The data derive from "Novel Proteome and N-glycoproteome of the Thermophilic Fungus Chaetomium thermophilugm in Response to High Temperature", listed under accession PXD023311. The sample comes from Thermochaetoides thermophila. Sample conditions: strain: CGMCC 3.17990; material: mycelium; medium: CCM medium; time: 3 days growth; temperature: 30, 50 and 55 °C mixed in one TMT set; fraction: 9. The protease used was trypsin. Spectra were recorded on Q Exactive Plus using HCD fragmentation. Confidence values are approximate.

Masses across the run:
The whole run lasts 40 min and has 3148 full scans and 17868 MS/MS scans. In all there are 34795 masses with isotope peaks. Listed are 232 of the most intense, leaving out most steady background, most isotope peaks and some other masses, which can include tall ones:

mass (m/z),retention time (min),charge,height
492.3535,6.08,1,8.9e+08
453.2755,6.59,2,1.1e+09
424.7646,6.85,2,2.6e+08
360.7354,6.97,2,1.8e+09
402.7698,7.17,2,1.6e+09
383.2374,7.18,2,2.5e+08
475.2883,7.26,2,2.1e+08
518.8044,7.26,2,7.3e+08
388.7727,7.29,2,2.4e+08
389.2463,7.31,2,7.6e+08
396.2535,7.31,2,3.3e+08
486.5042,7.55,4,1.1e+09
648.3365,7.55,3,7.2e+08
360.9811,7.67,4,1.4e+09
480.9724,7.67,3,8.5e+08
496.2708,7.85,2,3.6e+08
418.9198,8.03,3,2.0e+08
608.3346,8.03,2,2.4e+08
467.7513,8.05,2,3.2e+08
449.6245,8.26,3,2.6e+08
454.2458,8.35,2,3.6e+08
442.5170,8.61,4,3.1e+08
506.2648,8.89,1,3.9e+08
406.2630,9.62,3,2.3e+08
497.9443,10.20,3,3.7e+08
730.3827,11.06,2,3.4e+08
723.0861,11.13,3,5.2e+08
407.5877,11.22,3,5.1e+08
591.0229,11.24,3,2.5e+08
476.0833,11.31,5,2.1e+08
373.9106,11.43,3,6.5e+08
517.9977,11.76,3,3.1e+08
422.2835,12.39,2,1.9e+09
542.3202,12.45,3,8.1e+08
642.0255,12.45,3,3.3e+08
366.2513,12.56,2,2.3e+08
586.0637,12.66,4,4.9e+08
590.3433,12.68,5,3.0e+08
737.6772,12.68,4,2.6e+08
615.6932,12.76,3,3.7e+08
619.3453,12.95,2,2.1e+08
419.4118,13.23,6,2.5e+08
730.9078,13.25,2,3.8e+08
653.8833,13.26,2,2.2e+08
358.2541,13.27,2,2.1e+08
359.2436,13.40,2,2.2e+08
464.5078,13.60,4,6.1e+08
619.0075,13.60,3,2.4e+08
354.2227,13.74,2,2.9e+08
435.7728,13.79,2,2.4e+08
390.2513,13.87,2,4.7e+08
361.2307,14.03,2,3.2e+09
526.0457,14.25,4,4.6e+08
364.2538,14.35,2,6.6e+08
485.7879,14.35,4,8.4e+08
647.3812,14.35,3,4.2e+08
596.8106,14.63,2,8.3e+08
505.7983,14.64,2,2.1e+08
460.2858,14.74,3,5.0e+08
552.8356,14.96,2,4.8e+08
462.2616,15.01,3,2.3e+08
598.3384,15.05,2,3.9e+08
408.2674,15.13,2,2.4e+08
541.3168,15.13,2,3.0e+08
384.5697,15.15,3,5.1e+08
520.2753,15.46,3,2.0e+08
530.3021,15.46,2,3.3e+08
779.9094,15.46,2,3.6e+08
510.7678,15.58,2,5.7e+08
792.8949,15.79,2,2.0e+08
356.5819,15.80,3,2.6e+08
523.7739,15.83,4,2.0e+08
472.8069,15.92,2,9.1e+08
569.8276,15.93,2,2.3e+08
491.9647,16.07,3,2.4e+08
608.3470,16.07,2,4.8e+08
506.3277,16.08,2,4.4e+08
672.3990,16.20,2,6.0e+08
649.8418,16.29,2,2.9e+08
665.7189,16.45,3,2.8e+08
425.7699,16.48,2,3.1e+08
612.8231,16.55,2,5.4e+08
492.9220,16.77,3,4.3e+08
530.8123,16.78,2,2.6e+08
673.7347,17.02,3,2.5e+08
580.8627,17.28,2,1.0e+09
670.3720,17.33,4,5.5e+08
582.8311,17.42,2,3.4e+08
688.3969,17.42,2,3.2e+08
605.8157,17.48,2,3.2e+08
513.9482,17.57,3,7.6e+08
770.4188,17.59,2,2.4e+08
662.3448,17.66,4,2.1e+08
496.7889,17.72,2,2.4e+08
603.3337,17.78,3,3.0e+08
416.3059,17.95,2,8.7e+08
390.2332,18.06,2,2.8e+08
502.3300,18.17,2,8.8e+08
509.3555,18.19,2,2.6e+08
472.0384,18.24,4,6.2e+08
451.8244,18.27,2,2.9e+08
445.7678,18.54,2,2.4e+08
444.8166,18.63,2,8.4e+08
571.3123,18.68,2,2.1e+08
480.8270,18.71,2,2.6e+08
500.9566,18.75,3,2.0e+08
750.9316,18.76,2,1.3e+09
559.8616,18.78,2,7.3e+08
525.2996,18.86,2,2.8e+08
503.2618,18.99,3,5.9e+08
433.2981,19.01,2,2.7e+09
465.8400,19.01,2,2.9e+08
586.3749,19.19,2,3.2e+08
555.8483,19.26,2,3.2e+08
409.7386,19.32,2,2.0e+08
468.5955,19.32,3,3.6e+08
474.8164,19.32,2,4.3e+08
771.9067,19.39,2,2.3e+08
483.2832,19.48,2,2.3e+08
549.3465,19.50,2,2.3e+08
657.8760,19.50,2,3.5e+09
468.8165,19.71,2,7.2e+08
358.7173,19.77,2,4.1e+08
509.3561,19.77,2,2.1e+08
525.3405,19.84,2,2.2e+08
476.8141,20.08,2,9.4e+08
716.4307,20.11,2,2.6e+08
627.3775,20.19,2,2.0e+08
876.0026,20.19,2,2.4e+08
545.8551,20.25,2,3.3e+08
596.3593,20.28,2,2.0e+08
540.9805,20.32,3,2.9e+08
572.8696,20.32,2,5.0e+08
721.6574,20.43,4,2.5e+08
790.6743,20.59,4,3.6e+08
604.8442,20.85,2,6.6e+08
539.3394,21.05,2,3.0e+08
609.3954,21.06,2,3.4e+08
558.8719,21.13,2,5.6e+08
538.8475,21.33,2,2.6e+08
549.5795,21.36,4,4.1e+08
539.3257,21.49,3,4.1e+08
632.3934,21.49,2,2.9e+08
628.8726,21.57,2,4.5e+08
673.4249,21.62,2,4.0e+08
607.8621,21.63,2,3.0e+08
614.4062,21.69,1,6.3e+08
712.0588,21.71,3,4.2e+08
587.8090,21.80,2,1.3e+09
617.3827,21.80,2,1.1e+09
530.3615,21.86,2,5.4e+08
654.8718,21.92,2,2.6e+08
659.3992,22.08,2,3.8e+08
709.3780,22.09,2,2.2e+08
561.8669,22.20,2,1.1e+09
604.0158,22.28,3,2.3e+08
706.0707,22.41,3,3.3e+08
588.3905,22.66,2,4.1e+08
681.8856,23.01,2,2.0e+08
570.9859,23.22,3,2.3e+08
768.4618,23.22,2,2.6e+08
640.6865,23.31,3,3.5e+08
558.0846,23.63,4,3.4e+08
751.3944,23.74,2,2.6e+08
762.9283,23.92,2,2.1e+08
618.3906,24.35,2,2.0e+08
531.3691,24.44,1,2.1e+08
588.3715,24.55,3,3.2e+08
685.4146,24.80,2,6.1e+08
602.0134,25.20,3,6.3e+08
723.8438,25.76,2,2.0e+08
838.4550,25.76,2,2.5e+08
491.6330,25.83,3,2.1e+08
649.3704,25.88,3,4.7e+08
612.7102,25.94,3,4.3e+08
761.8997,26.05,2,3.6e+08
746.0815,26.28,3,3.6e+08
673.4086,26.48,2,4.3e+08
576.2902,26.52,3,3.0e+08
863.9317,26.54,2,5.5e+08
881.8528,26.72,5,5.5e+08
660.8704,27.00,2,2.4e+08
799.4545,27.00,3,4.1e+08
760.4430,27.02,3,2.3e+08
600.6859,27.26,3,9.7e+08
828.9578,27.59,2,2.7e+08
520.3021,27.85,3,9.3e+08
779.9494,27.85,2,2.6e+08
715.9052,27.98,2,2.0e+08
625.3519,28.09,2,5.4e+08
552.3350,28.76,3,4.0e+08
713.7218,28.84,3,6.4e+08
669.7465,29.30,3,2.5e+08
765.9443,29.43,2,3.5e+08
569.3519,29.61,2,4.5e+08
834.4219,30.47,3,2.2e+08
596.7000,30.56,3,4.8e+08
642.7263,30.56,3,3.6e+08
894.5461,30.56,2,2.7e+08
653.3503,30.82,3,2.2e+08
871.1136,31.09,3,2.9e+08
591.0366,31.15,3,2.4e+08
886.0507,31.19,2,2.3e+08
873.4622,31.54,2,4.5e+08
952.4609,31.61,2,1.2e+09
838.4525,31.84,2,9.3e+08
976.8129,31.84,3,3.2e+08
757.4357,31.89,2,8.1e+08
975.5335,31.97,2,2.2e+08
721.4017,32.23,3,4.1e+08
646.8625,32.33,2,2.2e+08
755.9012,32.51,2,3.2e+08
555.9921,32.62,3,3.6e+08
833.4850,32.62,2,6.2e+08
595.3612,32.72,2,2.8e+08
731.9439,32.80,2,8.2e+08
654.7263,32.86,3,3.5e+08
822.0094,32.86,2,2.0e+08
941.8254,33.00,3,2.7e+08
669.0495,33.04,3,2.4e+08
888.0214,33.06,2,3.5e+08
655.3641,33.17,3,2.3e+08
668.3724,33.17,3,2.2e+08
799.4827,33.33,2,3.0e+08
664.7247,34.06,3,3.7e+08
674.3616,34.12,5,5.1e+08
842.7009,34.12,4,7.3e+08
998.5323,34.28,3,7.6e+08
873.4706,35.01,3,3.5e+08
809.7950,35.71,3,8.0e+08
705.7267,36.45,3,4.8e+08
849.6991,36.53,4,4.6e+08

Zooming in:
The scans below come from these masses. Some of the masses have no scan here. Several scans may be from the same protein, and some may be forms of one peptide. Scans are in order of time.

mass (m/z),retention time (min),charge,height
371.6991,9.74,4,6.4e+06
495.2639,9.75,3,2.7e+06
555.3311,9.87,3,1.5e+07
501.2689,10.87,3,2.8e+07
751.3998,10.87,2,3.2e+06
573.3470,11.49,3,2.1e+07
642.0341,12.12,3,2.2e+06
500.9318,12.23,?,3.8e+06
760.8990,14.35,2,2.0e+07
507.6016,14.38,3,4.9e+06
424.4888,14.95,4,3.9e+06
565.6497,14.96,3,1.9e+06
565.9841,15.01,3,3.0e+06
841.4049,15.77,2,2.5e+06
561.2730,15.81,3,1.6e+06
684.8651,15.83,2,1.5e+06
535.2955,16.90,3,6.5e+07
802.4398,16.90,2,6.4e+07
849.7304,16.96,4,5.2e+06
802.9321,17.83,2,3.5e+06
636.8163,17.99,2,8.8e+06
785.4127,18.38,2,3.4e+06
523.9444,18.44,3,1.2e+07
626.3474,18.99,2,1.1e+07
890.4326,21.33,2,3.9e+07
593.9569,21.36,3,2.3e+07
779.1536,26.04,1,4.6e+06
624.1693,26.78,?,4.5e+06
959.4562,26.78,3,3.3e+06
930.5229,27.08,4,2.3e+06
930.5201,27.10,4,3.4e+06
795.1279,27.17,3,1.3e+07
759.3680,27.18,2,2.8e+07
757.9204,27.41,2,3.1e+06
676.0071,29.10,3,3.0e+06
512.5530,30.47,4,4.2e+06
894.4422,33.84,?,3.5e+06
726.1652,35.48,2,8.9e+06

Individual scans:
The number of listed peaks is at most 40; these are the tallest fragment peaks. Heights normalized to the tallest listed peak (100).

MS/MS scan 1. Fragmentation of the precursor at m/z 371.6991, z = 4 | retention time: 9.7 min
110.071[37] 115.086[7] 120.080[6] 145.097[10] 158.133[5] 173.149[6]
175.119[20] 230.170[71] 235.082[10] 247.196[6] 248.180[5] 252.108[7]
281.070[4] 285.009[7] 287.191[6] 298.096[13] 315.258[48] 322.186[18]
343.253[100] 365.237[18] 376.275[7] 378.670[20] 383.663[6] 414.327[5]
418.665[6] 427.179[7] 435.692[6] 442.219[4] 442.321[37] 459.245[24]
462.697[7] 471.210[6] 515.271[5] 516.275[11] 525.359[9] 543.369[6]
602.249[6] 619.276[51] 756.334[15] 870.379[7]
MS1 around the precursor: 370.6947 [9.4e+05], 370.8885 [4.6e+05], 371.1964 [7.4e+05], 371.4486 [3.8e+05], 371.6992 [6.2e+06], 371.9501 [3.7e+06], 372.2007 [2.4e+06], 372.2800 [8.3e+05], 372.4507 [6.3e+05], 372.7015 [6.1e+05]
Sequence: (tmt)-IVTANHC(cam)HFR [confident, 99%]
Annotated peaks:
110.071 Imm-H
120.080 Imm-F
175.119 y1
230.170 whole tag
252.108 internal NH
298.096 internal HC(cam)
315.258 a1
322.186 y2
343.253 b1
378.670 y5++
414.327 a2
427.179 y6-NH3++
435.692 y6++
442.219 y3-NH3
442.321 b2
459.245 y3
462.697 y7-NH3++
471.210 y7++
525.359 b3-H2O
543.369 b3
602.249 y4-NH3
619.276 y4
756.334 y5
870.379 y6

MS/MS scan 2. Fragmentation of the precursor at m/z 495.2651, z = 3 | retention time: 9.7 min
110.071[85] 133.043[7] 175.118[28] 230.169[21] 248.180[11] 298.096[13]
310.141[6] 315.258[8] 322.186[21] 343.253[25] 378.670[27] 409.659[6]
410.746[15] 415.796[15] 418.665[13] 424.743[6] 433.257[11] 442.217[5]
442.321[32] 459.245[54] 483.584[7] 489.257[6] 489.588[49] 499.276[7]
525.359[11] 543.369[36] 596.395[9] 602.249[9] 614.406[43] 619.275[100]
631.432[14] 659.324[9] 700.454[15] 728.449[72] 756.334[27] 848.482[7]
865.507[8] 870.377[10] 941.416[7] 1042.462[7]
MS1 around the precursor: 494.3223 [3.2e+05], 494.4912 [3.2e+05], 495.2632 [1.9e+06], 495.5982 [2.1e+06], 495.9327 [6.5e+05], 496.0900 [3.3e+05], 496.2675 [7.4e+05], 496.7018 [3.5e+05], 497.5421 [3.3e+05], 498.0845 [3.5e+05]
Same neutral mass as scan 1, at another charge and at about the same time. Recurring here: that scan's b3, y1, y2, y3, y4, y5, y5++ and y6.
Sequence: (tmt)-IVTANHC(cam)HFR [confident, 99%]
Annotated peaks:
110.071 Imm-H
133.043 Imm-C(cam)
175.118 y1
230.169 whole tag
298.096 internal HC(cam)
310.141 y4++
315.258 a1
322.186 y2
343.253 b1
378.670 y5++
424.743 b6-NH3++
433.257 b6++
442.217 y3-NH3
442.321 b2
459.245 y3
489.257 precursor-H2O+++
489.588 precursor-NH3+++
525.359 b3-H2O
543.369 b3
596.395 b4-H2O
602.249 y4-NH3
614.406 b4
619.275 y4
700.454 a5
728.449 b5
756.334 y5
848.482 b6-NH3
865.507 b6
870.377 y6
941.416 y7
1042.462 y8

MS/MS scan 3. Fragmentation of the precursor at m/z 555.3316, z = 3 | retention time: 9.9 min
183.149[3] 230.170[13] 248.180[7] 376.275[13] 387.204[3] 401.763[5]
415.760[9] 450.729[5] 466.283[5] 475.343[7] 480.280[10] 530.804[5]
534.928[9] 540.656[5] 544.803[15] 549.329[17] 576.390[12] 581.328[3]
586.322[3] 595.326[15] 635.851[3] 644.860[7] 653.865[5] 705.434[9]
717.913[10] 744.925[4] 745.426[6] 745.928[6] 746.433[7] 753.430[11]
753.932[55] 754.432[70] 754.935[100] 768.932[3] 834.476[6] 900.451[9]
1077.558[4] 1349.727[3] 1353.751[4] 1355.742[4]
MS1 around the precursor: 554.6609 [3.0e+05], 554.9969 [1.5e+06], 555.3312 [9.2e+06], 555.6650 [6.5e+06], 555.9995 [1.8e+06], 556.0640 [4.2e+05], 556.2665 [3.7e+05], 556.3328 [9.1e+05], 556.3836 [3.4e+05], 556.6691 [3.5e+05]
Sequence: (tmt)-K(tmt)GGEEETVK(tmt) [confident, 99%]
Annotated peaks:
230.170 whole tag
376.275 y1
415.760 b4++
475.343 y2
480.280 b5++
544.803 b6++
549.329 precursor-H2O+++
576.390 y3
586.322 b7-H2O++
595.326 b7++
635.851 b8-H2O++
644.860 b8++
705.434 y4
834.476 y5
1077.558 y8

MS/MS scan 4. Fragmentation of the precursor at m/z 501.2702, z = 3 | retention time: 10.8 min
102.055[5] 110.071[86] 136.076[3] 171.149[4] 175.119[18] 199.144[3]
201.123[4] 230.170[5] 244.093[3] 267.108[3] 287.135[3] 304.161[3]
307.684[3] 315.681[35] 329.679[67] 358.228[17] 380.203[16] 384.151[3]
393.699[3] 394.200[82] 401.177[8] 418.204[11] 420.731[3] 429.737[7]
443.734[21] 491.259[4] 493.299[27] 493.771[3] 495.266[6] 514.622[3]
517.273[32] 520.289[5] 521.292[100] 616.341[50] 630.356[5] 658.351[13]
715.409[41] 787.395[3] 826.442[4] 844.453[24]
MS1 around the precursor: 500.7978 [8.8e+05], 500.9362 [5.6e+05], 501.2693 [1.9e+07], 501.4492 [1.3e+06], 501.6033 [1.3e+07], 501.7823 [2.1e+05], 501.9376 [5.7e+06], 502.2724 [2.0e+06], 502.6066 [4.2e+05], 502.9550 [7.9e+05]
Sequence: (tmt)-AGYHEVVVNER [confident, 99%]
Annotated peaks:
102.055 Imm-E
110.071 Imm-H
136.076 Imm-Y
171.149 internal VV-CO
175.119 y1
199.144 internal VV
230.170 whole tag
244.093 internal NE
267.108 internal HE
287.135 y2-NH3
304.161 y2
329.679 b4++
358.228 b2
394.200 b5++
401.177 y3-NH3
418.204 y3
443.734 b6++
491.259 y8++
493.299 a3
495.266 precursor-H2O+++
517.273 y4
521.292 b3
616.341 y5
630.356 a4
658.351 b4
715.409 y6
787.395 b5
826.442 y7-H2O
844.453 y7

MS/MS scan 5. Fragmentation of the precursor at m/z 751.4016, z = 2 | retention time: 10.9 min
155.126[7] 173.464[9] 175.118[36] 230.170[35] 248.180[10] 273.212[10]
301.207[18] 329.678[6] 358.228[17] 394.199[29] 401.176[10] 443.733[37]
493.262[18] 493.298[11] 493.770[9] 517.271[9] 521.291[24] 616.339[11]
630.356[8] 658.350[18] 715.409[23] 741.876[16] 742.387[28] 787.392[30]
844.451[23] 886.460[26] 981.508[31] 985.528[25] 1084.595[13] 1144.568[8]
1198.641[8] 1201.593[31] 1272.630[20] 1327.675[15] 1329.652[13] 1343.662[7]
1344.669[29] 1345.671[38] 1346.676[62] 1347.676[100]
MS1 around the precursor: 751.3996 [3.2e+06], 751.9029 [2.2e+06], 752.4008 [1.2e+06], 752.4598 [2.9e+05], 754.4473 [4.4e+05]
Same neutral mass as scan 4, at another charge and at about the same time. Shared peaks include scan 4's b5, b5++, b6++, y1, y4, y5, y6 and y7.
Sequence: (tmt)-AGYHEVVVNER [confident, 99%]
Annotated peaks:
175.118 y1
230.170 whole tag
273.212 a1
301.207 b1
358.228 b2
394.199 b5++
401.176 y3-NH3
443.733 b6++
493.298 a3
517.271 y4
521.291 b3
616.339 y5
630.356 a4
658.350 b4
715.409 y6
742.387 precursor-H2O++
787.392 b5
844.451 y7
886.460 b6
981.508 y8
985.528 b7
1084.595 b8
1144.568 y9
1198.641 b9
1201.593 y10
1327.675 b10

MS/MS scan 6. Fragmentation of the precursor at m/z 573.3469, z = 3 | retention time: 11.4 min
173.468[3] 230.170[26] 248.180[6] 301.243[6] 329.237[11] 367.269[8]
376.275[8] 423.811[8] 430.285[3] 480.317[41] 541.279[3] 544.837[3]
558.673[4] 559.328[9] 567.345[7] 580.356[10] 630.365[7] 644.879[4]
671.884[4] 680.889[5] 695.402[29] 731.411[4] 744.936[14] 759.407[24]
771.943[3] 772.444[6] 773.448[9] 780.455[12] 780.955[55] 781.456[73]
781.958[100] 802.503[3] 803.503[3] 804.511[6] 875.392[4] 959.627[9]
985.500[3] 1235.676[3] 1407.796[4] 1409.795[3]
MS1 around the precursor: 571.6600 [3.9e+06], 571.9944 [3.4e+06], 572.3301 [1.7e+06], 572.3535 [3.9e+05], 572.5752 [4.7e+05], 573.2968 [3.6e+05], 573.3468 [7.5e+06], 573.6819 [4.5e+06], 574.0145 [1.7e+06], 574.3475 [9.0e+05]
Sequence: (tmt)-VTEAEPEK(tmt)K(tmt) [confident, 99%]
Annotated peaks:
230.170 whole tag
301.243 a1
329.237 b1
367.269 y2++
376.275 y1
430.285 b2
480.317 y4++
544.837 y5++
559.328 b3
567.345 precursor-H2O+++
580.356 y6++
630.365 b4
644.879 y7++
671.884 b8++
695.402 y8++
731.411 a5
759.407 b5
959.627 y4
985.500 b7

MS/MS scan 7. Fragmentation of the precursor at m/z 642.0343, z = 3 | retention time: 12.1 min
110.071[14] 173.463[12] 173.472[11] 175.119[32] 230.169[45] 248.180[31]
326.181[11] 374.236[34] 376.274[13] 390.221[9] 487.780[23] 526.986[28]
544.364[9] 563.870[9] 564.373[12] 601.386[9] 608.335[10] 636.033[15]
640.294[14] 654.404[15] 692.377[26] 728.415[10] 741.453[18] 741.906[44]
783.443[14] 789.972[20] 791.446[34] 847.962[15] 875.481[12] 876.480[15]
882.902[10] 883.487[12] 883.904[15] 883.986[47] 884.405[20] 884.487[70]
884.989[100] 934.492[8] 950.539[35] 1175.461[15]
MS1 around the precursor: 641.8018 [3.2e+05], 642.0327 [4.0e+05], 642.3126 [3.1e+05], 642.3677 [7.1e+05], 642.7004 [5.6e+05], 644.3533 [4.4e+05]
Sequence: (tmt)-EEEK(tmt)PSGPAVVPAR [confident, 99%]
Annotated peaks:
175.119 y1
230.169 whole tag
326.181 y3-NH3
487.780 b4++
608.335 b7++
636.033 precursor-H2O+++
654.404 y11++
692.377 b9++
741.906 b10++
783.443 y13++
791.446 b11++
950.539 y10

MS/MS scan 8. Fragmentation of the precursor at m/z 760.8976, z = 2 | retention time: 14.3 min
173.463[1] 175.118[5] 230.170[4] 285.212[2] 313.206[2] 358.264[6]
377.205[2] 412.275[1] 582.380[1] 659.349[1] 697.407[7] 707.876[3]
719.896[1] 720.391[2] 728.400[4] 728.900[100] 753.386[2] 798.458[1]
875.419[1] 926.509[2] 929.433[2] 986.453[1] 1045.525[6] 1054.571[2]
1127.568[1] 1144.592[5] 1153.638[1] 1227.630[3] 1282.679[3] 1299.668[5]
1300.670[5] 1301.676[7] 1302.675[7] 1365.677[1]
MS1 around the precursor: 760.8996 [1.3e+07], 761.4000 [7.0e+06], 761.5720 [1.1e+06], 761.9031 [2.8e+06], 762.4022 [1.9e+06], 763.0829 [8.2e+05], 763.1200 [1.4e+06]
Sequence: (tmt)-M(ox)VGLDTQQVER [probable, 90%]
Annotated peaks:
175.118 y1
230.170 whole tag
377.205 b1
412.275 b2-CH4SO
582.380 b4-CH4SO
659.349 y5
697.407 b5-CH4SO
728.900 precursor-CH4SO++
798.458 b6-CH4SO
875.419 y7
926.509 b7-CH4SO
1045.525 y9
1054.571 b8-CH4SO
1127.568 y10-NH3
1144.592 y10
1153.638 b9-CH4SO
1282.679 b10-CH4SO

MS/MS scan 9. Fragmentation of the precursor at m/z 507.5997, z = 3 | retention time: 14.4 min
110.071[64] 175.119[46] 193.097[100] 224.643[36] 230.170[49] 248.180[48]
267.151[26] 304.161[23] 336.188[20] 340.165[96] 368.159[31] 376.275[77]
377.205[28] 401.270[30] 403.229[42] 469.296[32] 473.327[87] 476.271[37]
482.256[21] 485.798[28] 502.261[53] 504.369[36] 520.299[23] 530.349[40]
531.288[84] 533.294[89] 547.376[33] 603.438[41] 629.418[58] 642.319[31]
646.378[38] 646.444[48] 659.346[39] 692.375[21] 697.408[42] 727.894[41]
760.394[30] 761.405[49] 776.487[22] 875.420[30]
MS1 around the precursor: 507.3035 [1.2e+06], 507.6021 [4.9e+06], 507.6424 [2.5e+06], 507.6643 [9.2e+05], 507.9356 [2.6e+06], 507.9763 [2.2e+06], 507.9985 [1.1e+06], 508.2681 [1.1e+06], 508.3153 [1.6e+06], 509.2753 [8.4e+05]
Same neutral mass as scan 8, at another charge and at about the same time. Recurring here: scan 8's b1, y1, y5 and y7.
Sequence: (tmt)-M(ox)VGLDTQQVER [confident, 99%]
Annotated peaks:
175.119 y1
230.170 whole tag
304.161 y2
377.205 b1
403.229 y3
469.296 b3-CH4SO
476.271 b2
531.288 y4
533.294 b3
642.319 y5-NH3
646.378 b4
659.346 y5
697.408 b5-CH4SO
760.394 y6
761.405 b5
875.420 y7

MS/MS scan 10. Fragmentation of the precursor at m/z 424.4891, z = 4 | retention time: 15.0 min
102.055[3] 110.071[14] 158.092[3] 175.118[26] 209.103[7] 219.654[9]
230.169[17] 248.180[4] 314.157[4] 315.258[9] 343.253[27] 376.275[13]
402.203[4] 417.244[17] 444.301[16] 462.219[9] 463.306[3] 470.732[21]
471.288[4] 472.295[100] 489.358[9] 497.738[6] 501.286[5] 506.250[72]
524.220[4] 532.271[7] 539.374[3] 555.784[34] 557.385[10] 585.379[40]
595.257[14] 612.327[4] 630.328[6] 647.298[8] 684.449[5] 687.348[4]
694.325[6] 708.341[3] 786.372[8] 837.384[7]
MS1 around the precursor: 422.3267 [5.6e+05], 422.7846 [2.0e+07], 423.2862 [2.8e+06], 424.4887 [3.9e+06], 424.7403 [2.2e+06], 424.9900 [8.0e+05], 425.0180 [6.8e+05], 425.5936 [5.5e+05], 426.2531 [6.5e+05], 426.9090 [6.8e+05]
Sequence: (tmt)-LEIVAHRDDIER [confident, 99%]
Annotated peaks:
102.055 Imm-E
110.071 Imm-H
158.092 y1-NH3
175.118 y1
209.103 internal AH
230.169 whole tag
314.157 y7+++
315.258 a1
343.253 b1
402.203 y6++
417.244 y3
444.301 a2
462.219 y7-NH3++
470.732 y7++
472.295 b2
497.738 y8-NH3++
506.250 y8++
524.220 internal HRDD
532.271 y4
555.784 y9++
557.385 a3
585.379 b3
612.327 y10++
647.298 y5
684.449 b4
786.372 y6-NH3

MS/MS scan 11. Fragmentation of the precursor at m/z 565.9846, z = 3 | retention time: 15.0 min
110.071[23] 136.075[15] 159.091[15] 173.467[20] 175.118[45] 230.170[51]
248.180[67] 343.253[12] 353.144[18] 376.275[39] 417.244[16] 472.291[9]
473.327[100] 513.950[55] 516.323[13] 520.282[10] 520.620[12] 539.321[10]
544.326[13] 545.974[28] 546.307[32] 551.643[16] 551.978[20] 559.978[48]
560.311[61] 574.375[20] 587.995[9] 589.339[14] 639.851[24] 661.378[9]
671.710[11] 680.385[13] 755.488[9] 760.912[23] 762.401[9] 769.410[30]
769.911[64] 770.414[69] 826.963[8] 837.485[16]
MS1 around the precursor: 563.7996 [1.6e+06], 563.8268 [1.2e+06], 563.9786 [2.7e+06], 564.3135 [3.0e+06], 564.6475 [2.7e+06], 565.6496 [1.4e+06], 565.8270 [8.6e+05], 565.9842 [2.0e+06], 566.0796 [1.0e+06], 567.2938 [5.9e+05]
Sequence: (tmt)-LEIVAHRDDIER selected as M+1 [likely, 65%]
Annotated peaks:
110.071 Imm-H
175.118 y1
230.170 whole tag
343.253 b1
417.244 y3
472.291 b2
559.978 precursor-NH3+++
560.311 precursor-NH3+++ 13C
639.851 b9++
755.488 b5
760.912 b11++

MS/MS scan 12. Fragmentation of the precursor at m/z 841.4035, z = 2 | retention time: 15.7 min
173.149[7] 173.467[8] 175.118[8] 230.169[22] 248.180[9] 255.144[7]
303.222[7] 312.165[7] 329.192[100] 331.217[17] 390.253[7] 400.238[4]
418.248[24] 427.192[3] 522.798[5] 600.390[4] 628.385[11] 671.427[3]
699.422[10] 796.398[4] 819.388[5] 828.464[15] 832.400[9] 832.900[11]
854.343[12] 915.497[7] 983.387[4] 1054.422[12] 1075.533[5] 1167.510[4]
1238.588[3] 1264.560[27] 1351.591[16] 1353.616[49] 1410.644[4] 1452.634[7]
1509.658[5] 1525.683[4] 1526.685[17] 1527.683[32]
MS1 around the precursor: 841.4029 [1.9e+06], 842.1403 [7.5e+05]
Sequence: (tmt)-TSPIAESC(cam)YDGPR [confident, 99%]
Annotated peaks:
175.118 y1
230.169 whole tag
255.144 y2-NH3
303.222 a1
312.165 y3-NH3
329.192 y3
331.217 b1
390.253 a2
400.238 b2-H2O
418.248 b2
427.192 y4-NH3
600.390 a4
628.385 b4
671.427 a5
699.422 b5
828.464 b6
832.400 precursor-H2O++
832.900 precursor-H2O++ 13C
854.343 y7
915.497 b7
983.387 y8
1054.422 y9
1075.533 b8
1167.510 y10
1238.588 b9
1264.560 y11
1351.591 y12
1353.616 b10
1410.644 b11

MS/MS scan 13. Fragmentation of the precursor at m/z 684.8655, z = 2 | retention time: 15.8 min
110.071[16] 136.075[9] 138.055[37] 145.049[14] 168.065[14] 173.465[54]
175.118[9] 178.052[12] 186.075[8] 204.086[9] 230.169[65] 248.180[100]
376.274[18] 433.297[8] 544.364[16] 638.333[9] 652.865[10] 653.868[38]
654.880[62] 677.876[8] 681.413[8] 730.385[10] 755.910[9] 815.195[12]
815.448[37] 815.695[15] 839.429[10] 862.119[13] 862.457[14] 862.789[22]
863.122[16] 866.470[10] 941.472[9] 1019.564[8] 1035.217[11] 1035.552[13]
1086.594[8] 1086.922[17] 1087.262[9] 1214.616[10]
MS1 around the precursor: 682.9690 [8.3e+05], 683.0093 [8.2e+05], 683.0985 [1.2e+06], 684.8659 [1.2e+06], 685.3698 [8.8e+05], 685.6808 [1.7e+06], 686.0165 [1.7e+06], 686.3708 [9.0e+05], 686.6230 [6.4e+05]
Sequence: no peptide assigned

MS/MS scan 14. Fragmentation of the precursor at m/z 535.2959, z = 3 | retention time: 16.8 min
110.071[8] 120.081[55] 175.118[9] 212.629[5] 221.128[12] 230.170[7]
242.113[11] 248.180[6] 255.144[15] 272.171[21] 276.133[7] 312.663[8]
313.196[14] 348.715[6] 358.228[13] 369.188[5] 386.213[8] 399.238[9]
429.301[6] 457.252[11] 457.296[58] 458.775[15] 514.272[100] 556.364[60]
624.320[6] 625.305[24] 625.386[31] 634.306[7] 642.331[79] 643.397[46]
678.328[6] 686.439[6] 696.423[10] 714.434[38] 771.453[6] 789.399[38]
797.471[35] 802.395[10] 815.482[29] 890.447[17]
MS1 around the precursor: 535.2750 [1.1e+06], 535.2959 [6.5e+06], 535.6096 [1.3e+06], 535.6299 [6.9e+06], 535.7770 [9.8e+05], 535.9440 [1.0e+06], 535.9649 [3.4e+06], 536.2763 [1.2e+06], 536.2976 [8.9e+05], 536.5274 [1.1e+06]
Sequence: (tmt)-GAVVSATFQGANPR [confident, 99%]
Annotated peaks:
120.081 Imm-F
175.118 y1
230.170 whole tag
255.144 y2-NH3
272.171 y2
276.133 internal FQ
358.228 b2
369.188 y3-NH3
386.213 y3
429.301 a3
457.252 y4
457.296 b3
514.272 y5
556.364 b4
625.305 y6-NH3
625.386 b5-H2O
642.331 y6
643.397 b5
686.439 a6
696.423 b6-H2O
714.434 b6
789.399 y7
797.471 b7-H2O
815.482 b7
890.447 y8

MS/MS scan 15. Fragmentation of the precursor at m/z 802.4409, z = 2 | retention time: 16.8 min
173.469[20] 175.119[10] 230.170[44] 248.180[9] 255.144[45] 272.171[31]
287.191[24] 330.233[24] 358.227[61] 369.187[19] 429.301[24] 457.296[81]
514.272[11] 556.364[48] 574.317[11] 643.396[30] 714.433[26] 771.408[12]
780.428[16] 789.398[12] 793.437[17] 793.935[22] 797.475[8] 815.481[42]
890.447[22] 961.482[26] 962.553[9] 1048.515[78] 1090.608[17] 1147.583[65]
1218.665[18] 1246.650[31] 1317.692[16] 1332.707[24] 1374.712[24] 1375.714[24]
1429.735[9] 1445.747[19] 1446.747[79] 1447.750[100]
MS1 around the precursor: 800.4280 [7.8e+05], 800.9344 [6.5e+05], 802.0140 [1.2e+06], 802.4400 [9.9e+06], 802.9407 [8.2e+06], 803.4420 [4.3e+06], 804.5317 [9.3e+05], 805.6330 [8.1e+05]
The same neutral mass as scan 14, at another charge and at about the same time. The peaks in common include that scan's b5, b6, b7, y1, y2, y5, y7 and y8.
Sequence: (tmt)-GAVVSATFQGANPR [confident, 99%]
Annotated peaks:
175.119 y1
230.170 whole tag
255.144 y2-NH3
272.171 y2
287.191 b1
330.233 a2
358.227 b2
369.187 y3-NH3
429.301 a3
457.296 b3
514.272 y5
556.364 b4
643.396 b5
714.433 b6
789.398 y7
793.437 precursor-H2O++
793.935 precursor-H2O++ 13C
797.475 b7-H2O
815.481 b7
890.447 y8
961.482 y9
962.553 b8
1048.515 y10
1090.608 b9
1147.583 y11
1218.665 b11
1246.650 y12
1317.692 y13
1332.707 b12

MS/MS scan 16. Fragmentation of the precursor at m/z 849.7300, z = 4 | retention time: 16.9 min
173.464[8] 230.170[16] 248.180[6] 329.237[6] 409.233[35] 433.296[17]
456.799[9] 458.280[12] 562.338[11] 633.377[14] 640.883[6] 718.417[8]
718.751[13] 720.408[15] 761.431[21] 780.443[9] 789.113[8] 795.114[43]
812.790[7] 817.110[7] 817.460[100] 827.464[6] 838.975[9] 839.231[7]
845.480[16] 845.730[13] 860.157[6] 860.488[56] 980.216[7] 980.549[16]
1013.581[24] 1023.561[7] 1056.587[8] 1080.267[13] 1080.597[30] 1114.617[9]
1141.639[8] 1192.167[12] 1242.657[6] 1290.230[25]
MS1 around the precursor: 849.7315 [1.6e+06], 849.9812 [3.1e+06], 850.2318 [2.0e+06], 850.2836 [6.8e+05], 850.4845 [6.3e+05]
Sequence: (tmt)-VEPK(tmt)PAAESEAK(tmt)VEETPVPSAEGK(tmt) [confident, 99%]
Annotated peaks:
230.170 whole tag
329.237 b1
409.233 y6++
433.296 y2
456.799 b4++
458.280 b2
562.338 y3
633.377 y4
640.883 b8++
718.417 b14+++
718.751 b14+++ 13C
720.408 y5
761.431 b15+++
795.114 b16+++
817.460 y6
827.464 b17+++
845.480 precursor-NH3++++
845.730 precursor-NH3++++ 13C
860.488 b18+++
980.216 y22+++
980.549 y22+++ 13C
1013.581 y8
1114.617 y9
1141.639 b15++
1192.167 b16++
1242.657 y20++
1290.230 b18++

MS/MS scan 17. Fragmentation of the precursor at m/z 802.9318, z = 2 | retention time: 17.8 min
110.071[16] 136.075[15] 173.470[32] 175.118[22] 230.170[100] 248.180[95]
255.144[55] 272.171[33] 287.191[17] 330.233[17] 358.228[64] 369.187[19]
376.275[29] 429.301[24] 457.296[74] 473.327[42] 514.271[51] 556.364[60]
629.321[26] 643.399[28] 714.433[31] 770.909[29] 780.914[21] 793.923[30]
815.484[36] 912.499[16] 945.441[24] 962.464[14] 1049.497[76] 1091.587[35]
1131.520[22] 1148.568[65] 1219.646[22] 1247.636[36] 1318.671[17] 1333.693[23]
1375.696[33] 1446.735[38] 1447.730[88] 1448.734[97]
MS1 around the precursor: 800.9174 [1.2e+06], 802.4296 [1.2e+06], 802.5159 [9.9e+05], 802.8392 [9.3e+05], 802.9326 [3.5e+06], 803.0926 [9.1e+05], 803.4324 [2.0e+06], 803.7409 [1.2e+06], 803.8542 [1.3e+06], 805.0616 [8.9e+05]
Against scan 15, the neutral mass is about 0.98 Da heavier. Recurring here: that scan's b3, b4, b5, b6, b7, y1, y2 and y5. Shifted by that mass: that scan's b9 to 1091.587, b11 to 1219.646, b12 to 1333.693, y9 to 962.464, y10 to 1049.497.
Sequence: (tmt)-GAVVSATFQ(deam)GANPR [confident, 98%]
Annotated peaks:
175.118 y1
230.170 whole tag
255.144 y2-NH3
272.171 y2
287.191 b1
330.233 a2
358.228 b2
369.187 y3-NH3
429.301 a3
457.296 b3
514.271 y5
556.364 b4
643.399 b5
714.433 b6
793.923 precursor-H2O++
815.484 b7
945.441 y9-NH3
962.464 y9
1049.497 y10
1091.587 b9
1148.568 y11
1219.646 b11
1247.636 y12
1318.671 y13
1333.693 b12

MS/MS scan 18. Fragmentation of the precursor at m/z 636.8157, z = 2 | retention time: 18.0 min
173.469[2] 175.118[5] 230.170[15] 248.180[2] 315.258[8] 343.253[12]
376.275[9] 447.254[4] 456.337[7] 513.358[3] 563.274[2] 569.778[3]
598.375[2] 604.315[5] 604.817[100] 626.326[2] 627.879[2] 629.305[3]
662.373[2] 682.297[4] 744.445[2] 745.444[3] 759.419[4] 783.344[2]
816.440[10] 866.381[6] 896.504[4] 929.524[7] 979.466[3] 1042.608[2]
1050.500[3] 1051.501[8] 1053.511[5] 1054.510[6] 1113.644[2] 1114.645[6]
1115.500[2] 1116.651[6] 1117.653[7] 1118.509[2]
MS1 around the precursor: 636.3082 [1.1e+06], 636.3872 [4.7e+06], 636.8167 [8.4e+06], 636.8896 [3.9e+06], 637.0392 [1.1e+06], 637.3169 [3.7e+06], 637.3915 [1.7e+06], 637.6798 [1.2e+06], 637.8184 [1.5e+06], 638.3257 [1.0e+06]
Sequence: (tmt)-LM(ox)TAFC(cam)ER [probable, 90%]
Annotated peaks:
175.118 y1
230.170 whole tag
315.258 a1
343.253 b1
598.375 b4-CH4SO
604.817 precursor-CH4SO++
662.373 b4
682.297 y5
745.444 b5-CH4SO
783.344 y6
866.381 y7-CH4SO
Further peaks fit a co-eluting peptide: (tmt)-LLGPNGDK(tmt), charge 2, m/z 636.39; its peaks: y1 376.275, b2 456.337, b3 513.358, y5 759.419, y6 816.440, b7 896.504, y7 929.524

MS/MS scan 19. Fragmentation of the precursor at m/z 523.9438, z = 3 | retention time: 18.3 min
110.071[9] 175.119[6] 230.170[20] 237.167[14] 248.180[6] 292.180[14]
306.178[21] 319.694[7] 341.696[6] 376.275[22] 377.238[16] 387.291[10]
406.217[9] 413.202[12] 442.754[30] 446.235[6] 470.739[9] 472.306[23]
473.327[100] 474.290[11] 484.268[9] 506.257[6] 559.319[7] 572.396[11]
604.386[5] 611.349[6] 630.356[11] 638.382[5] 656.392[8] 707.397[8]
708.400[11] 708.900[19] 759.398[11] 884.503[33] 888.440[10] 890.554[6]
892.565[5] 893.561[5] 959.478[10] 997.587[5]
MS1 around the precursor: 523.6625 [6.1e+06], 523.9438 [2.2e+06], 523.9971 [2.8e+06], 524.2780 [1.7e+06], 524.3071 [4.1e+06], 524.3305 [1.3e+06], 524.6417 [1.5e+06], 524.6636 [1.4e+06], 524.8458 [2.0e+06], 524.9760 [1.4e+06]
Sequence: (tmt)-FPHAEEALEAAR [confident, 99%]
Annotated peaks:
110.071 Imm-H
175.119 y1
230.170 whole tag
306.178 b3++
341.696 b4++
377.238 b1
406.217 b5++
446.235 y4
470.739 b6++
474.290 b2
506.257 b7++
559.319 y5
611.349 b3
630.356 y6
759.398 y7
888.440 y8
959.478 y9

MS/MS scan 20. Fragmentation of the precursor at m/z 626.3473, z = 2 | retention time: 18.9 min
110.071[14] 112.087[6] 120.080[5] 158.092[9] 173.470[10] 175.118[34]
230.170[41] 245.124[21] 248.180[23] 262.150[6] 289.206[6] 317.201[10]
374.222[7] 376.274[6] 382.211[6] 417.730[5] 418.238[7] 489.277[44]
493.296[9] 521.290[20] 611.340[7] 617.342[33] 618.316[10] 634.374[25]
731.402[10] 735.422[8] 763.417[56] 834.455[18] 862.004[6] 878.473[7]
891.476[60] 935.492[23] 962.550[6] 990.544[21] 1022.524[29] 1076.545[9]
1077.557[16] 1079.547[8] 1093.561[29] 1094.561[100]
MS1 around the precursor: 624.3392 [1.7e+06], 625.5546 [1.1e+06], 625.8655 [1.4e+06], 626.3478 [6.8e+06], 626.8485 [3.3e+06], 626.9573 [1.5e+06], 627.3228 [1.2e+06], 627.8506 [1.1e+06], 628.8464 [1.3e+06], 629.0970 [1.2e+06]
Sequence: (tmt)-SGFLEAGVSR [confident, 99%]
Annotated peaks:
112.087 Imm-R-NH3
120.080 Imm-F
158.092 y1-NH3
175.118 y1
230.170 whole tag
245.124 y2-NH3
262.150 y2
289.206 a1
317.201 b1
374.222 b2
418.238 y4
489.277 y5
493.296 a3
521.290 b3
617.342 precursor-H2O++
618.316 y6
634.374 b4
731.402 y7
735.422 a5
763.417 b5
834.455 b6
878.473 y8
891.476 b7
935.492 y9
962.550 a8
990.544 b8

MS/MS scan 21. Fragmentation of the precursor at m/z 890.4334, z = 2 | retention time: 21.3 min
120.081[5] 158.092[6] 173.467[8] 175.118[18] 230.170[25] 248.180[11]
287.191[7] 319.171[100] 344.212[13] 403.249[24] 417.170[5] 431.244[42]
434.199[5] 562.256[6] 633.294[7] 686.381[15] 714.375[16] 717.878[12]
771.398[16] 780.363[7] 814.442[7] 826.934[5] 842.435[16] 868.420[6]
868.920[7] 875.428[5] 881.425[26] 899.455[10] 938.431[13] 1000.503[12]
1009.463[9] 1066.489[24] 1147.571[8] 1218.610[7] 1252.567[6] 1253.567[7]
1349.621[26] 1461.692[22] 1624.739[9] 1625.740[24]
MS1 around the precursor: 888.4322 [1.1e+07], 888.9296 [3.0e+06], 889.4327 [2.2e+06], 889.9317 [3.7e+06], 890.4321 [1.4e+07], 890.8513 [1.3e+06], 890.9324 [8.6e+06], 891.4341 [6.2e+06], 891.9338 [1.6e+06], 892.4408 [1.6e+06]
Sequence: (tmt)-GGSPWGAGTFAGADGSR [confident, 99%]
Annotated peaks:
120.081 Imm-F
158.092 y1-NH3
175.118 y1
230.170 whole tag
287.191 b1
319.171 y3
344.212 b2
403.249 a3
417.170 y4-NH3
431.244 b3
434.199 y4
562.256 y6
633.294 y7
686.381 a5
714.375 b5
771.398 b6
780.363 y8
814.442 a7
842.435 b7
899.455 b8
938.431 y10
1000.503 b9
1009.463 y11
1066.489 y12
1147.571 b10
1218.610 b11
1252.567 y13
1253.567 y13 13C
1349.621 y14
1461.692 b14

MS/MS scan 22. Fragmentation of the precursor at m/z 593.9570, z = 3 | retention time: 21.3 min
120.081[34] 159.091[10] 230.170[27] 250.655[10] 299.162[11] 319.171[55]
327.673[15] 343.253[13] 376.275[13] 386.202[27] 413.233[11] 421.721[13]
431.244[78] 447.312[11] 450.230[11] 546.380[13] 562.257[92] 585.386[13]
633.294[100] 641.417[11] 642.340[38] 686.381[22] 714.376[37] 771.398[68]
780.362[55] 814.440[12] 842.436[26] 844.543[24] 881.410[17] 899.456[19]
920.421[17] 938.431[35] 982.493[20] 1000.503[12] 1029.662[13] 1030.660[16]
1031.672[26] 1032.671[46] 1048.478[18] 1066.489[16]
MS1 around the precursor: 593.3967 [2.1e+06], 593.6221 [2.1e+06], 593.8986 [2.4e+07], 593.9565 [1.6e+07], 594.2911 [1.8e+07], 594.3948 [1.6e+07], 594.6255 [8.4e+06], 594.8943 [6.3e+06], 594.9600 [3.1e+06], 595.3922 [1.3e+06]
The same neutral mass as scan 21, in a different charge state and at about the same time. The peaks in common include that scan's b8, b9, y3, y6, y7, y8, y10 and y12.
Sequence: (tmt)-GGSPWGAGTFAGADGSR [confident, 99%]
Annotated peaks:
120.081 Imm-F
159.091 Imm-W
230.170 whole tag
319.171 y3
413.233 b3-H2O
431.244 b3
562.257 y6
633.294 y7
686.381 a5
714.376 b5
771.398 b6
780.362 y8
814.440 a7
842.436 b7
881.410 y9
899.456 b8
920.421 y10-H2O
938.431 y10
982.493 b9-H2O
1000.503 b9
1048.478 y12-H2O
1066.489 y12

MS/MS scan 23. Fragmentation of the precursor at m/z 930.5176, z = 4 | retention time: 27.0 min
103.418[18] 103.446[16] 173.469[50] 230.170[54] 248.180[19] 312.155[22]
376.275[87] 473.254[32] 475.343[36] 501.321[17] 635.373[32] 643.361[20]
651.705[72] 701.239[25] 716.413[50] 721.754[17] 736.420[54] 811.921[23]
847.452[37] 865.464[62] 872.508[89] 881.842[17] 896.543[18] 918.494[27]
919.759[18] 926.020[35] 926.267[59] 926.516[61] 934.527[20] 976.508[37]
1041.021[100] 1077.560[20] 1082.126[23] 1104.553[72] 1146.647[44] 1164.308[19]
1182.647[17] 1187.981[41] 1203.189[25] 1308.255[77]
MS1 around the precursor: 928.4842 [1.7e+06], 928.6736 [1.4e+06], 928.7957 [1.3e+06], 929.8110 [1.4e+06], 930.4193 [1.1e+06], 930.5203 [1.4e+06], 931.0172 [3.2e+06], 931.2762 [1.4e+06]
Against scan 3, this peptide measures about 2055.07 Da heavier. Recurring here: scan 3's y1, y2 and y8.
Sequence: (tmt)-SLATNMAGEPLIEEEIK(tmt)K(tmt)GGEEETVK(tmt) [probable, 90%]
Annotated peaks:
230.170 whole tag
376.275 y1
473.254 y6-H2O++
475.343 y2
501.321 b3
716.413 b5
721.754 y13+++
847.452 b6
872.508 y17+++
896.543 y10++
918.494 b7
926.020 precursor-H2O++++
926.267 precursor-NH3++++
926.516 precursor-NH3++++ 13C
934.527 y19+++
1077.560 y8
1082.126 y13++
1104.553 b9
1146.647 y14++
1203.189 y15++
1308.255 y17++

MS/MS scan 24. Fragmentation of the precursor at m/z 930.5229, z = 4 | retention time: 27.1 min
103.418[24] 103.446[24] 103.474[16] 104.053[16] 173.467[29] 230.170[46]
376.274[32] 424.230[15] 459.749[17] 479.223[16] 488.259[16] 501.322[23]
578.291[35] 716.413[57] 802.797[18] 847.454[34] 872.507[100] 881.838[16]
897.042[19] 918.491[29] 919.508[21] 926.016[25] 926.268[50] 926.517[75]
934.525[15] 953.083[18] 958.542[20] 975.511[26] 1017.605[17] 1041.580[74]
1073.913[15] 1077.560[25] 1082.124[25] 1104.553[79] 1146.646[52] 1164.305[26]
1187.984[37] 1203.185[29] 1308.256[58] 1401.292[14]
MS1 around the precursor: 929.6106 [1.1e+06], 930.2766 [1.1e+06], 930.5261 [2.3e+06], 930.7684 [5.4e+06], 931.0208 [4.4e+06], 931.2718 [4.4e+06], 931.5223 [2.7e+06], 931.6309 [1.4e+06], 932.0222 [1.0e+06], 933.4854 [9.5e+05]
The same precursor as scan 23 and at about the same time. Shared peaks include scan 23's y1, y8, y13++, y14++, y15++, y17++, y17+++ and y19+++.
Sequence: (tmt)-SLATNMAGEPLIEEEIK(tmt)K(tmt)GGEEETVK(tmt) [confident, 99%]
Annotated peaks:
104.053 Imm-M
230.170 whole tag
376.274 y1
501.322 b3
716.413 b5
847.454 b6
872.507 y17+++
918.491 b7
926.016 precursor-H2O++++
926.268 precursor-NH3++++
926.517 precursor-NH3++++ 13C
934.525 y19+++
953.083 y11++
975.511 b8
1017.605 y12++
1077.560 y8
1082.124 y13++
1104.553 b9
1146.646 y14++
1203.185 y15++
1308.256 y17++
1401.292 y19++

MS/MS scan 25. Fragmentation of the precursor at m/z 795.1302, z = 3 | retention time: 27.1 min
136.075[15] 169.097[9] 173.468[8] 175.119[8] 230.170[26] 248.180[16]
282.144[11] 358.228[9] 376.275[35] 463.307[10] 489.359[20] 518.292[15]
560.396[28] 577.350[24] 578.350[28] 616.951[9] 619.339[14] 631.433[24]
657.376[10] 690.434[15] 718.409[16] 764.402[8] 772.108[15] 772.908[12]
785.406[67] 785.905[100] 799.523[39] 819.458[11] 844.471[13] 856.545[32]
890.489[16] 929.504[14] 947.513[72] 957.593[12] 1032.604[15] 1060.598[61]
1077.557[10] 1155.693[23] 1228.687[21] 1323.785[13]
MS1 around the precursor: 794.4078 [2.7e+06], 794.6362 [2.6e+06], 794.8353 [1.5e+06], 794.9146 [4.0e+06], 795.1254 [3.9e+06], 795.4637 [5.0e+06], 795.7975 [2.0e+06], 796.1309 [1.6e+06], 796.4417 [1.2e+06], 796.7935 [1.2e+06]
Sequence: (tmt)-FNQVTAGLPAPTTGPAAALK(tmt) [confident, 99%]
Annotated peaks:
169.097 internal PA
230.170 whole tag
376.275 y1
489.359 y2
560.396 y3
578.350 y10++
619.339 b3
631.433 y4
718.409 b4
799.523 y6
819.458 b5
856.545 y7
890.489 b6
929.504 b7-H2O
947.513 b7
957.593 y8
1032.604 a8
1060.598 b8
1155.693 y10
1228.687 b10
1323.785 y12

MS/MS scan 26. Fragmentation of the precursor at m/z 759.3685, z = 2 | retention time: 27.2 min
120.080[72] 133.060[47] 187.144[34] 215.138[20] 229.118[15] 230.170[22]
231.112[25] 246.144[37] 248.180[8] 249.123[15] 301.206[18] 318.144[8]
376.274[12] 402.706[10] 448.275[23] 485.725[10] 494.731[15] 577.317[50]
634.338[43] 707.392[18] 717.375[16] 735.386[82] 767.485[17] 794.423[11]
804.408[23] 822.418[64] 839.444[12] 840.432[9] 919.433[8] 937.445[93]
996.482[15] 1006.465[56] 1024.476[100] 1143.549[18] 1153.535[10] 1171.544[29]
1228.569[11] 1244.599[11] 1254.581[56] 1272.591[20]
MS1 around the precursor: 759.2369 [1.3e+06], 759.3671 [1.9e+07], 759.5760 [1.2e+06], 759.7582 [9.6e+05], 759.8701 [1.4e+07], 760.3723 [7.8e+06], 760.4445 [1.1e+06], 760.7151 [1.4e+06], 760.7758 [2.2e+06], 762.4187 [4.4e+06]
Sequence: (tmt)-AFEGTSN(deam)SFTLN [confident, 99%]
Annotated peaks:
120.080 Imm-F
133.060 y1
187.144 internal TL-CO
215.138 internal TL
229.118 y2-NH3
230.170 whole tag
231.112 internal FT-H2O
246.144 y2
249.123 internal FT
301.206 b1
448.275 b2
577.317 b3
634.338 b4
707.392 a5
717.375 b5-H2O
735.386 b5
794.423 a6
804.408 b6-H2O
822.418 b6
919.433 b7-H2O
937.445 b7
996.482 a8
1006.465 b8-H2O
1024.476 b8
1143.549 a9
1153.535 b9-H2O
1171.544 b9
1244.599 a10
1254.581 b10-H2O
1272.591 b10

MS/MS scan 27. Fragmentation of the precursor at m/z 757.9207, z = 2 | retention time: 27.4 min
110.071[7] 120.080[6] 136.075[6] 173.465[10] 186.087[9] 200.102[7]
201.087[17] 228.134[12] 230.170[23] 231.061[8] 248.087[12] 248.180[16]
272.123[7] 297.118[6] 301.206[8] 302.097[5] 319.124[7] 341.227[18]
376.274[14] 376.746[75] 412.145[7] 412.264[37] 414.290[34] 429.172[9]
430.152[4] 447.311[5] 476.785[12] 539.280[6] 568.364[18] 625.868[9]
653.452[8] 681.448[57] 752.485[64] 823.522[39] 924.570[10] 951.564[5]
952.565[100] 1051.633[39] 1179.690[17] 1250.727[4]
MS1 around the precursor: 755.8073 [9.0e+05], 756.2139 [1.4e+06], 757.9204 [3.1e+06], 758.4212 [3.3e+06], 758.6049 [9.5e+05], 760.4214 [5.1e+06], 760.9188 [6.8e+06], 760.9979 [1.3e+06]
Sequence: unidentified

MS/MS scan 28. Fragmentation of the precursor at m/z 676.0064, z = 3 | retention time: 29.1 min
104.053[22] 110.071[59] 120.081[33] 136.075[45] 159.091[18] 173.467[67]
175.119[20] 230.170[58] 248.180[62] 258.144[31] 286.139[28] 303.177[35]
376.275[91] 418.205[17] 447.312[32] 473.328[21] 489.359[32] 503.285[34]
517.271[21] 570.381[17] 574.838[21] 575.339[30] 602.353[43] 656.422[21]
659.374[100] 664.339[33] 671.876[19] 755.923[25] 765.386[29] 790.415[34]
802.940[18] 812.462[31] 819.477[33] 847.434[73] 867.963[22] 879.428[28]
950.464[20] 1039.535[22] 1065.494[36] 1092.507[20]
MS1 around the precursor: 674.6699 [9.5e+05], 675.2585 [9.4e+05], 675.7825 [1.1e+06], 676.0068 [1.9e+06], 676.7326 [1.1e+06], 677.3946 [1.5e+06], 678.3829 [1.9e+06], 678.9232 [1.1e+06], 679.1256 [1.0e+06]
Sequence: (tmt)-MAAVGMGLDANTFVDAGR selected as M+1 [confident, 99%]
Annotated peaks:
104.053 Imm-M
120.081 Imm-F
175.119 y1
230.170 whole tag
286.139 internal GLD
303.177 y3
418.205 y4
503.285 b3
517.271 y5
602.353 b4
659.374 b5
664.339 y6
765.386 y7
790.415 b6
847.434 b7
879.428 y8
950.464 y9
1065.494 y10

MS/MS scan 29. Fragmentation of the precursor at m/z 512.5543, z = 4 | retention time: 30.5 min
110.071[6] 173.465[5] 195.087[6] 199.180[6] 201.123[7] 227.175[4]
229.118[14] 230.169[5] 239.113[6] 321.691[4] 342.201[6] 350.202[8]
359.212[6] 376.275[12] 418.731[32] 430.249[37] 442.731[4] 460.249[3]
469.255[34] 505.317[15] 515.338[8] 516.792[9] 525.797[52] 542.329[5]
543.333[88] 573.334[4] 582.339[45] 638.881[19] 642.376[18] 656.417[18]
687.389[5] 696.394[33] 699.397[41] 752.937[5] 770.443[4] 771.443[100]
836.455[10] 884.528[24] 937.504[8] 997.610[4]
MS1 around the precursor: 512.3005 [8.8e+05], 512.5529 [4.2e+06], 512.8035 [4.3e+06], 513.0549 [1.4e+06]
Sequence: (tmt)-EALLDLLLTHGHEK(tmt) [confident, 99%]
Annotated peaks:
110.071 Imm-H
195.087 internal HG
199.180 internal LL-CO
201.123 internal LD-CO
227.175 internal LL
229.118 internal LD
230.169 whole tag
239.113 internal TH
321.691 y3++
342.201 internal LLD
350.202 y4++
359.212 b1
376.275 y1
418.731 y5++
430.249 b2
460.249 y6-H2O++
469.255 y6++
505.317 y2
515.338 a3
516.792 y7-H2O++
525.797 y7++
543.333 b3
573.334 y8-H2O++
582.339 y8++
638.881 y9++
642.376 y3
656.417 b4
687.389 y10-H2O++
696.394 y10++
699.397 y4
752.937 y11++
771.443 b5
836.455 y5
884.528 b6
937.504 y6
997.610 b7

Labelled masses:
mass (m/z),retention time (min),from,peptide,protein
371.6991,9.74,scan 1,(tmt)-IVTANHC(cam)HFR,FAD-binding PCMH-type domain-containing protein (G0SH80)
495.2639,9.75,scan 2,(tmt)-IVTANHC(cam)HFR,FAD-binding PCMH-type domain-containing protein (G0SH80)
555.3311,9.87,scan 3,(tmt)-K(tmt)GGEEETVK(tmt),Altered inheritance of mitochondria protein 21 (G0SAM1)
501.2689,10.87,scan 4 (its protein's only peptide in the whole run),(tmt)-AGYHEVVVNER,Isopenicillin N synthase-like Fe(2+) 2OG dioxygenase domain-containing protein (G0S3K4) (rests on one peptide)
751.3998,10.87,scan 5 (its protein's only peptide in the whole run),(tmt)-AGYHEVVVNER,Isopenicillin N synthase-like Fe(2+) 2OG dioxygenase domain-containing protein (G0S3K4) (rests on one peptide)
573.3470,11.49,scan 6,(tmt)-VTEAEPEK(tmt)K(tmt),Altered inheritance of mitochondria protein 21 (G0SAM1)
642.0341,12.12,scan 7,(tmt)-EEEK(tmt)PSGPAVVPAR,Altered inheritance of mitochondria protein 21 (G0SAM1)
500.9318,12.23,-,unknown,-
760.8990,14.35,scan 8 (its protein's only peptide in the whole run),(tmt)-M(ox)VGLDTQQVER,PCI domain-containing protein (G0RY95) (rests on one peptide)
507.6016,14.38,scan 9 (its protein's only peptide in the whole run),(tmt)-M(ox)VGLDTQQVER,PCI domain-containing protein (G0RY95) (rests on one peptide)
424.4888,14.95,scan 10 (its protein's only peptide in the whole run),(tmt)-LEIVAHRDDIER,Uncharacterized protein (G0S3U6) (rests on one peptide)
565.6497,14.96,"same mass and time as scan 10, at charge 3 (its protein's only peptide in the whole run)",(tmt)-LEIVAHRDDIER,Uncharacterized protein (G0S3U6) (rests on one peptide)
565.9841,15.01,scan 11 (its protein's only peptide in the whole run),(tmt)-LEIVAHRDDIER selected as M+1 (uncertain),"Uncharacterized protein (G0S3U6), if the peptide is right (rests on one peptide)"
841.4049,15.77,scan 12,(tmt)-TSPIAESC(cam)YDGPR,FAD-binding PCMH-type domain-containing protein (G0SH80)
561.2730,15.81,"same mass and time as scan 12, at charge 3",(tmt)-TSPIAESC(cam)YDGPR,FAD-binding PCMH-type domain-containing protein (G0SH80)
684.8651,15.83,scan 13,unknown,-
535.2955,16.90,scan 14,(tmt)-GAVVSATFQGANPR,Neutral ceramidase (G0SA72)
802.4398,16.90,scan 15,(tmt)-GAVVSATFQGANPR,Neutral ceramidase (G0SA72)
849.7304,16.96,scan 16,(tmt)-VEPK(tmt)PAAESEAK(tmt)VEETPVPSAEGK(tmt),Altered inheritance of mitochondria protein 21 (G0SAM1)
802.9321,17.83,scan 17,(tmt)-GAVVSATFQ(deam)GANPR,Neutral ceramidase (G0SA72)
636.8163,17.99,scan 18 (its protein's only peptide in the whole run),(tmt)-LM(ox)TAFC(cam)ER,Ubiquitin-like protein (G0SER8) (rests on one peptide)
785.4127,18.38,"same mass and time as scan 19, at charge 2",(tmt)-FPHAEEALEAAR,Large ribosomal subunit protein uL3m (G0RZD0)
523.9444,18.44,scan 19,(tmt)-FPHAEEALEAAR,Large ribosomal subunit protein uL3m (G0RZD0)
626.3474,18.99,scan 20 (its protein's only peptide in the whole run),(tmt)-SGFLEAGVSR,Serum paraoxonase/arylesterase-like protein (G0SH45) (rests on one peptide)
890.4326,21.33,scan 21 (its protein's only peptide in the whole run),(tmt)-GGSPWGAGTFAGADGSR,Putative cytoplasm protein (G0SBY0) (rests on one peptide)
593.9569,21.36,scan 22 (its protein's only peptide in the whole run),(tmt)-GGSPWGAGTFAGADGSR,Putative cytoplasm protein (G0SBY0) (rests on one peptide)
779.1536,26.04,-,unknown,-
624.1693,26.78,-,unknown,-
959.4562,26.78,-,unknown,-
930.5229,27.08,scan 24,(tmt)-SLATNMAGEPLIEEEIK(tmt)K(tmt)GGEEETVK(tmt),Altered inheritance of mitochondria protein 21 (G0SAM1)
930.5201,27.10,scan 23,(tmt)-SLATNMAGEPLIEEEIK(tmt)K(tmt)GGEEETVK(tmt),Altered inheritance of mitochondria protein 21 (G0SAM1)
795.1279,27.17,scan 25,(tmt)-FNQVTAGLPAPTTGPAAALK(tmt),Large ribosomal subunit protein uL3m (G0RZD0)
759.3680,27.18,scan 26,(tmt)-AFEGTSN(deam)SFTLN,Neutral ceramidase (G0SA72)
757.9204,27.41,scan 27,unknown,-
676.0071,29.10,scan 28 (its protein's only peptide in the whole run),(tmt)-MAAVGMGLDANTFVDAGR selected as M+1,Isopenicillin N synthase-like Fe(2+) 2OG dioxygenase domain-containing protein (G0S3K4) (rests on one peptide)
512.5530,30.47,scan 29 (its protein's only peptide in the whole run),(tmt)-EALLDLLLTHGHEK(tmt),Bystin-like protein (G0S5J4) (rests on one peptide)
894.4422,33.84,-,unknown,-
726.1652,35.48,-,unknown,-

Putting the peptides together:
- Scans 1, 2 and 12: 2 peptides of FAD-binding PCMH-type domain-containing protein (CTHT_0069040, G0SH80, Chaetomium thermophilum). These scans cover residues 29-41 and 241-250 of its 572 residues.
- Scans 3, 6, 7, 16, 23 and 24: 5 peptides of Altered inheritance of mitochondria protein 21 (CTHT_0042770, G0SAM1, Chaetomium thermophilum). These scans cover residues 544-557, 834-857, 862-870 and 907-932 of its 936 residues.
- Scans 4, 5 and 28: 2 peptides of Isopenicillin N synthase-like Fe(2+) 2OG dioxygenase domain-containing protein (CTHT_0021570, G0S3K4, Chaetomium thermophilum). These scans cover residues 185-202 and 286-296 of its 441 residues.
- Scans 14, 15, 17 and 26: 2 peptides of Neutral ceramidase (CTHT_0041230, G0SA72, Chaetomium thermophilum). These scans cover residues 645-658 and 740-751 of its 751 residues.
- Scans 19 and 25: 2 peptides of Large ribosomal subunit protein uL3m (CTHT_0002530, G0RZD0, Chaetomium thermophilum). These scans cover residues 72-91 and 327-338 of its 417 residues.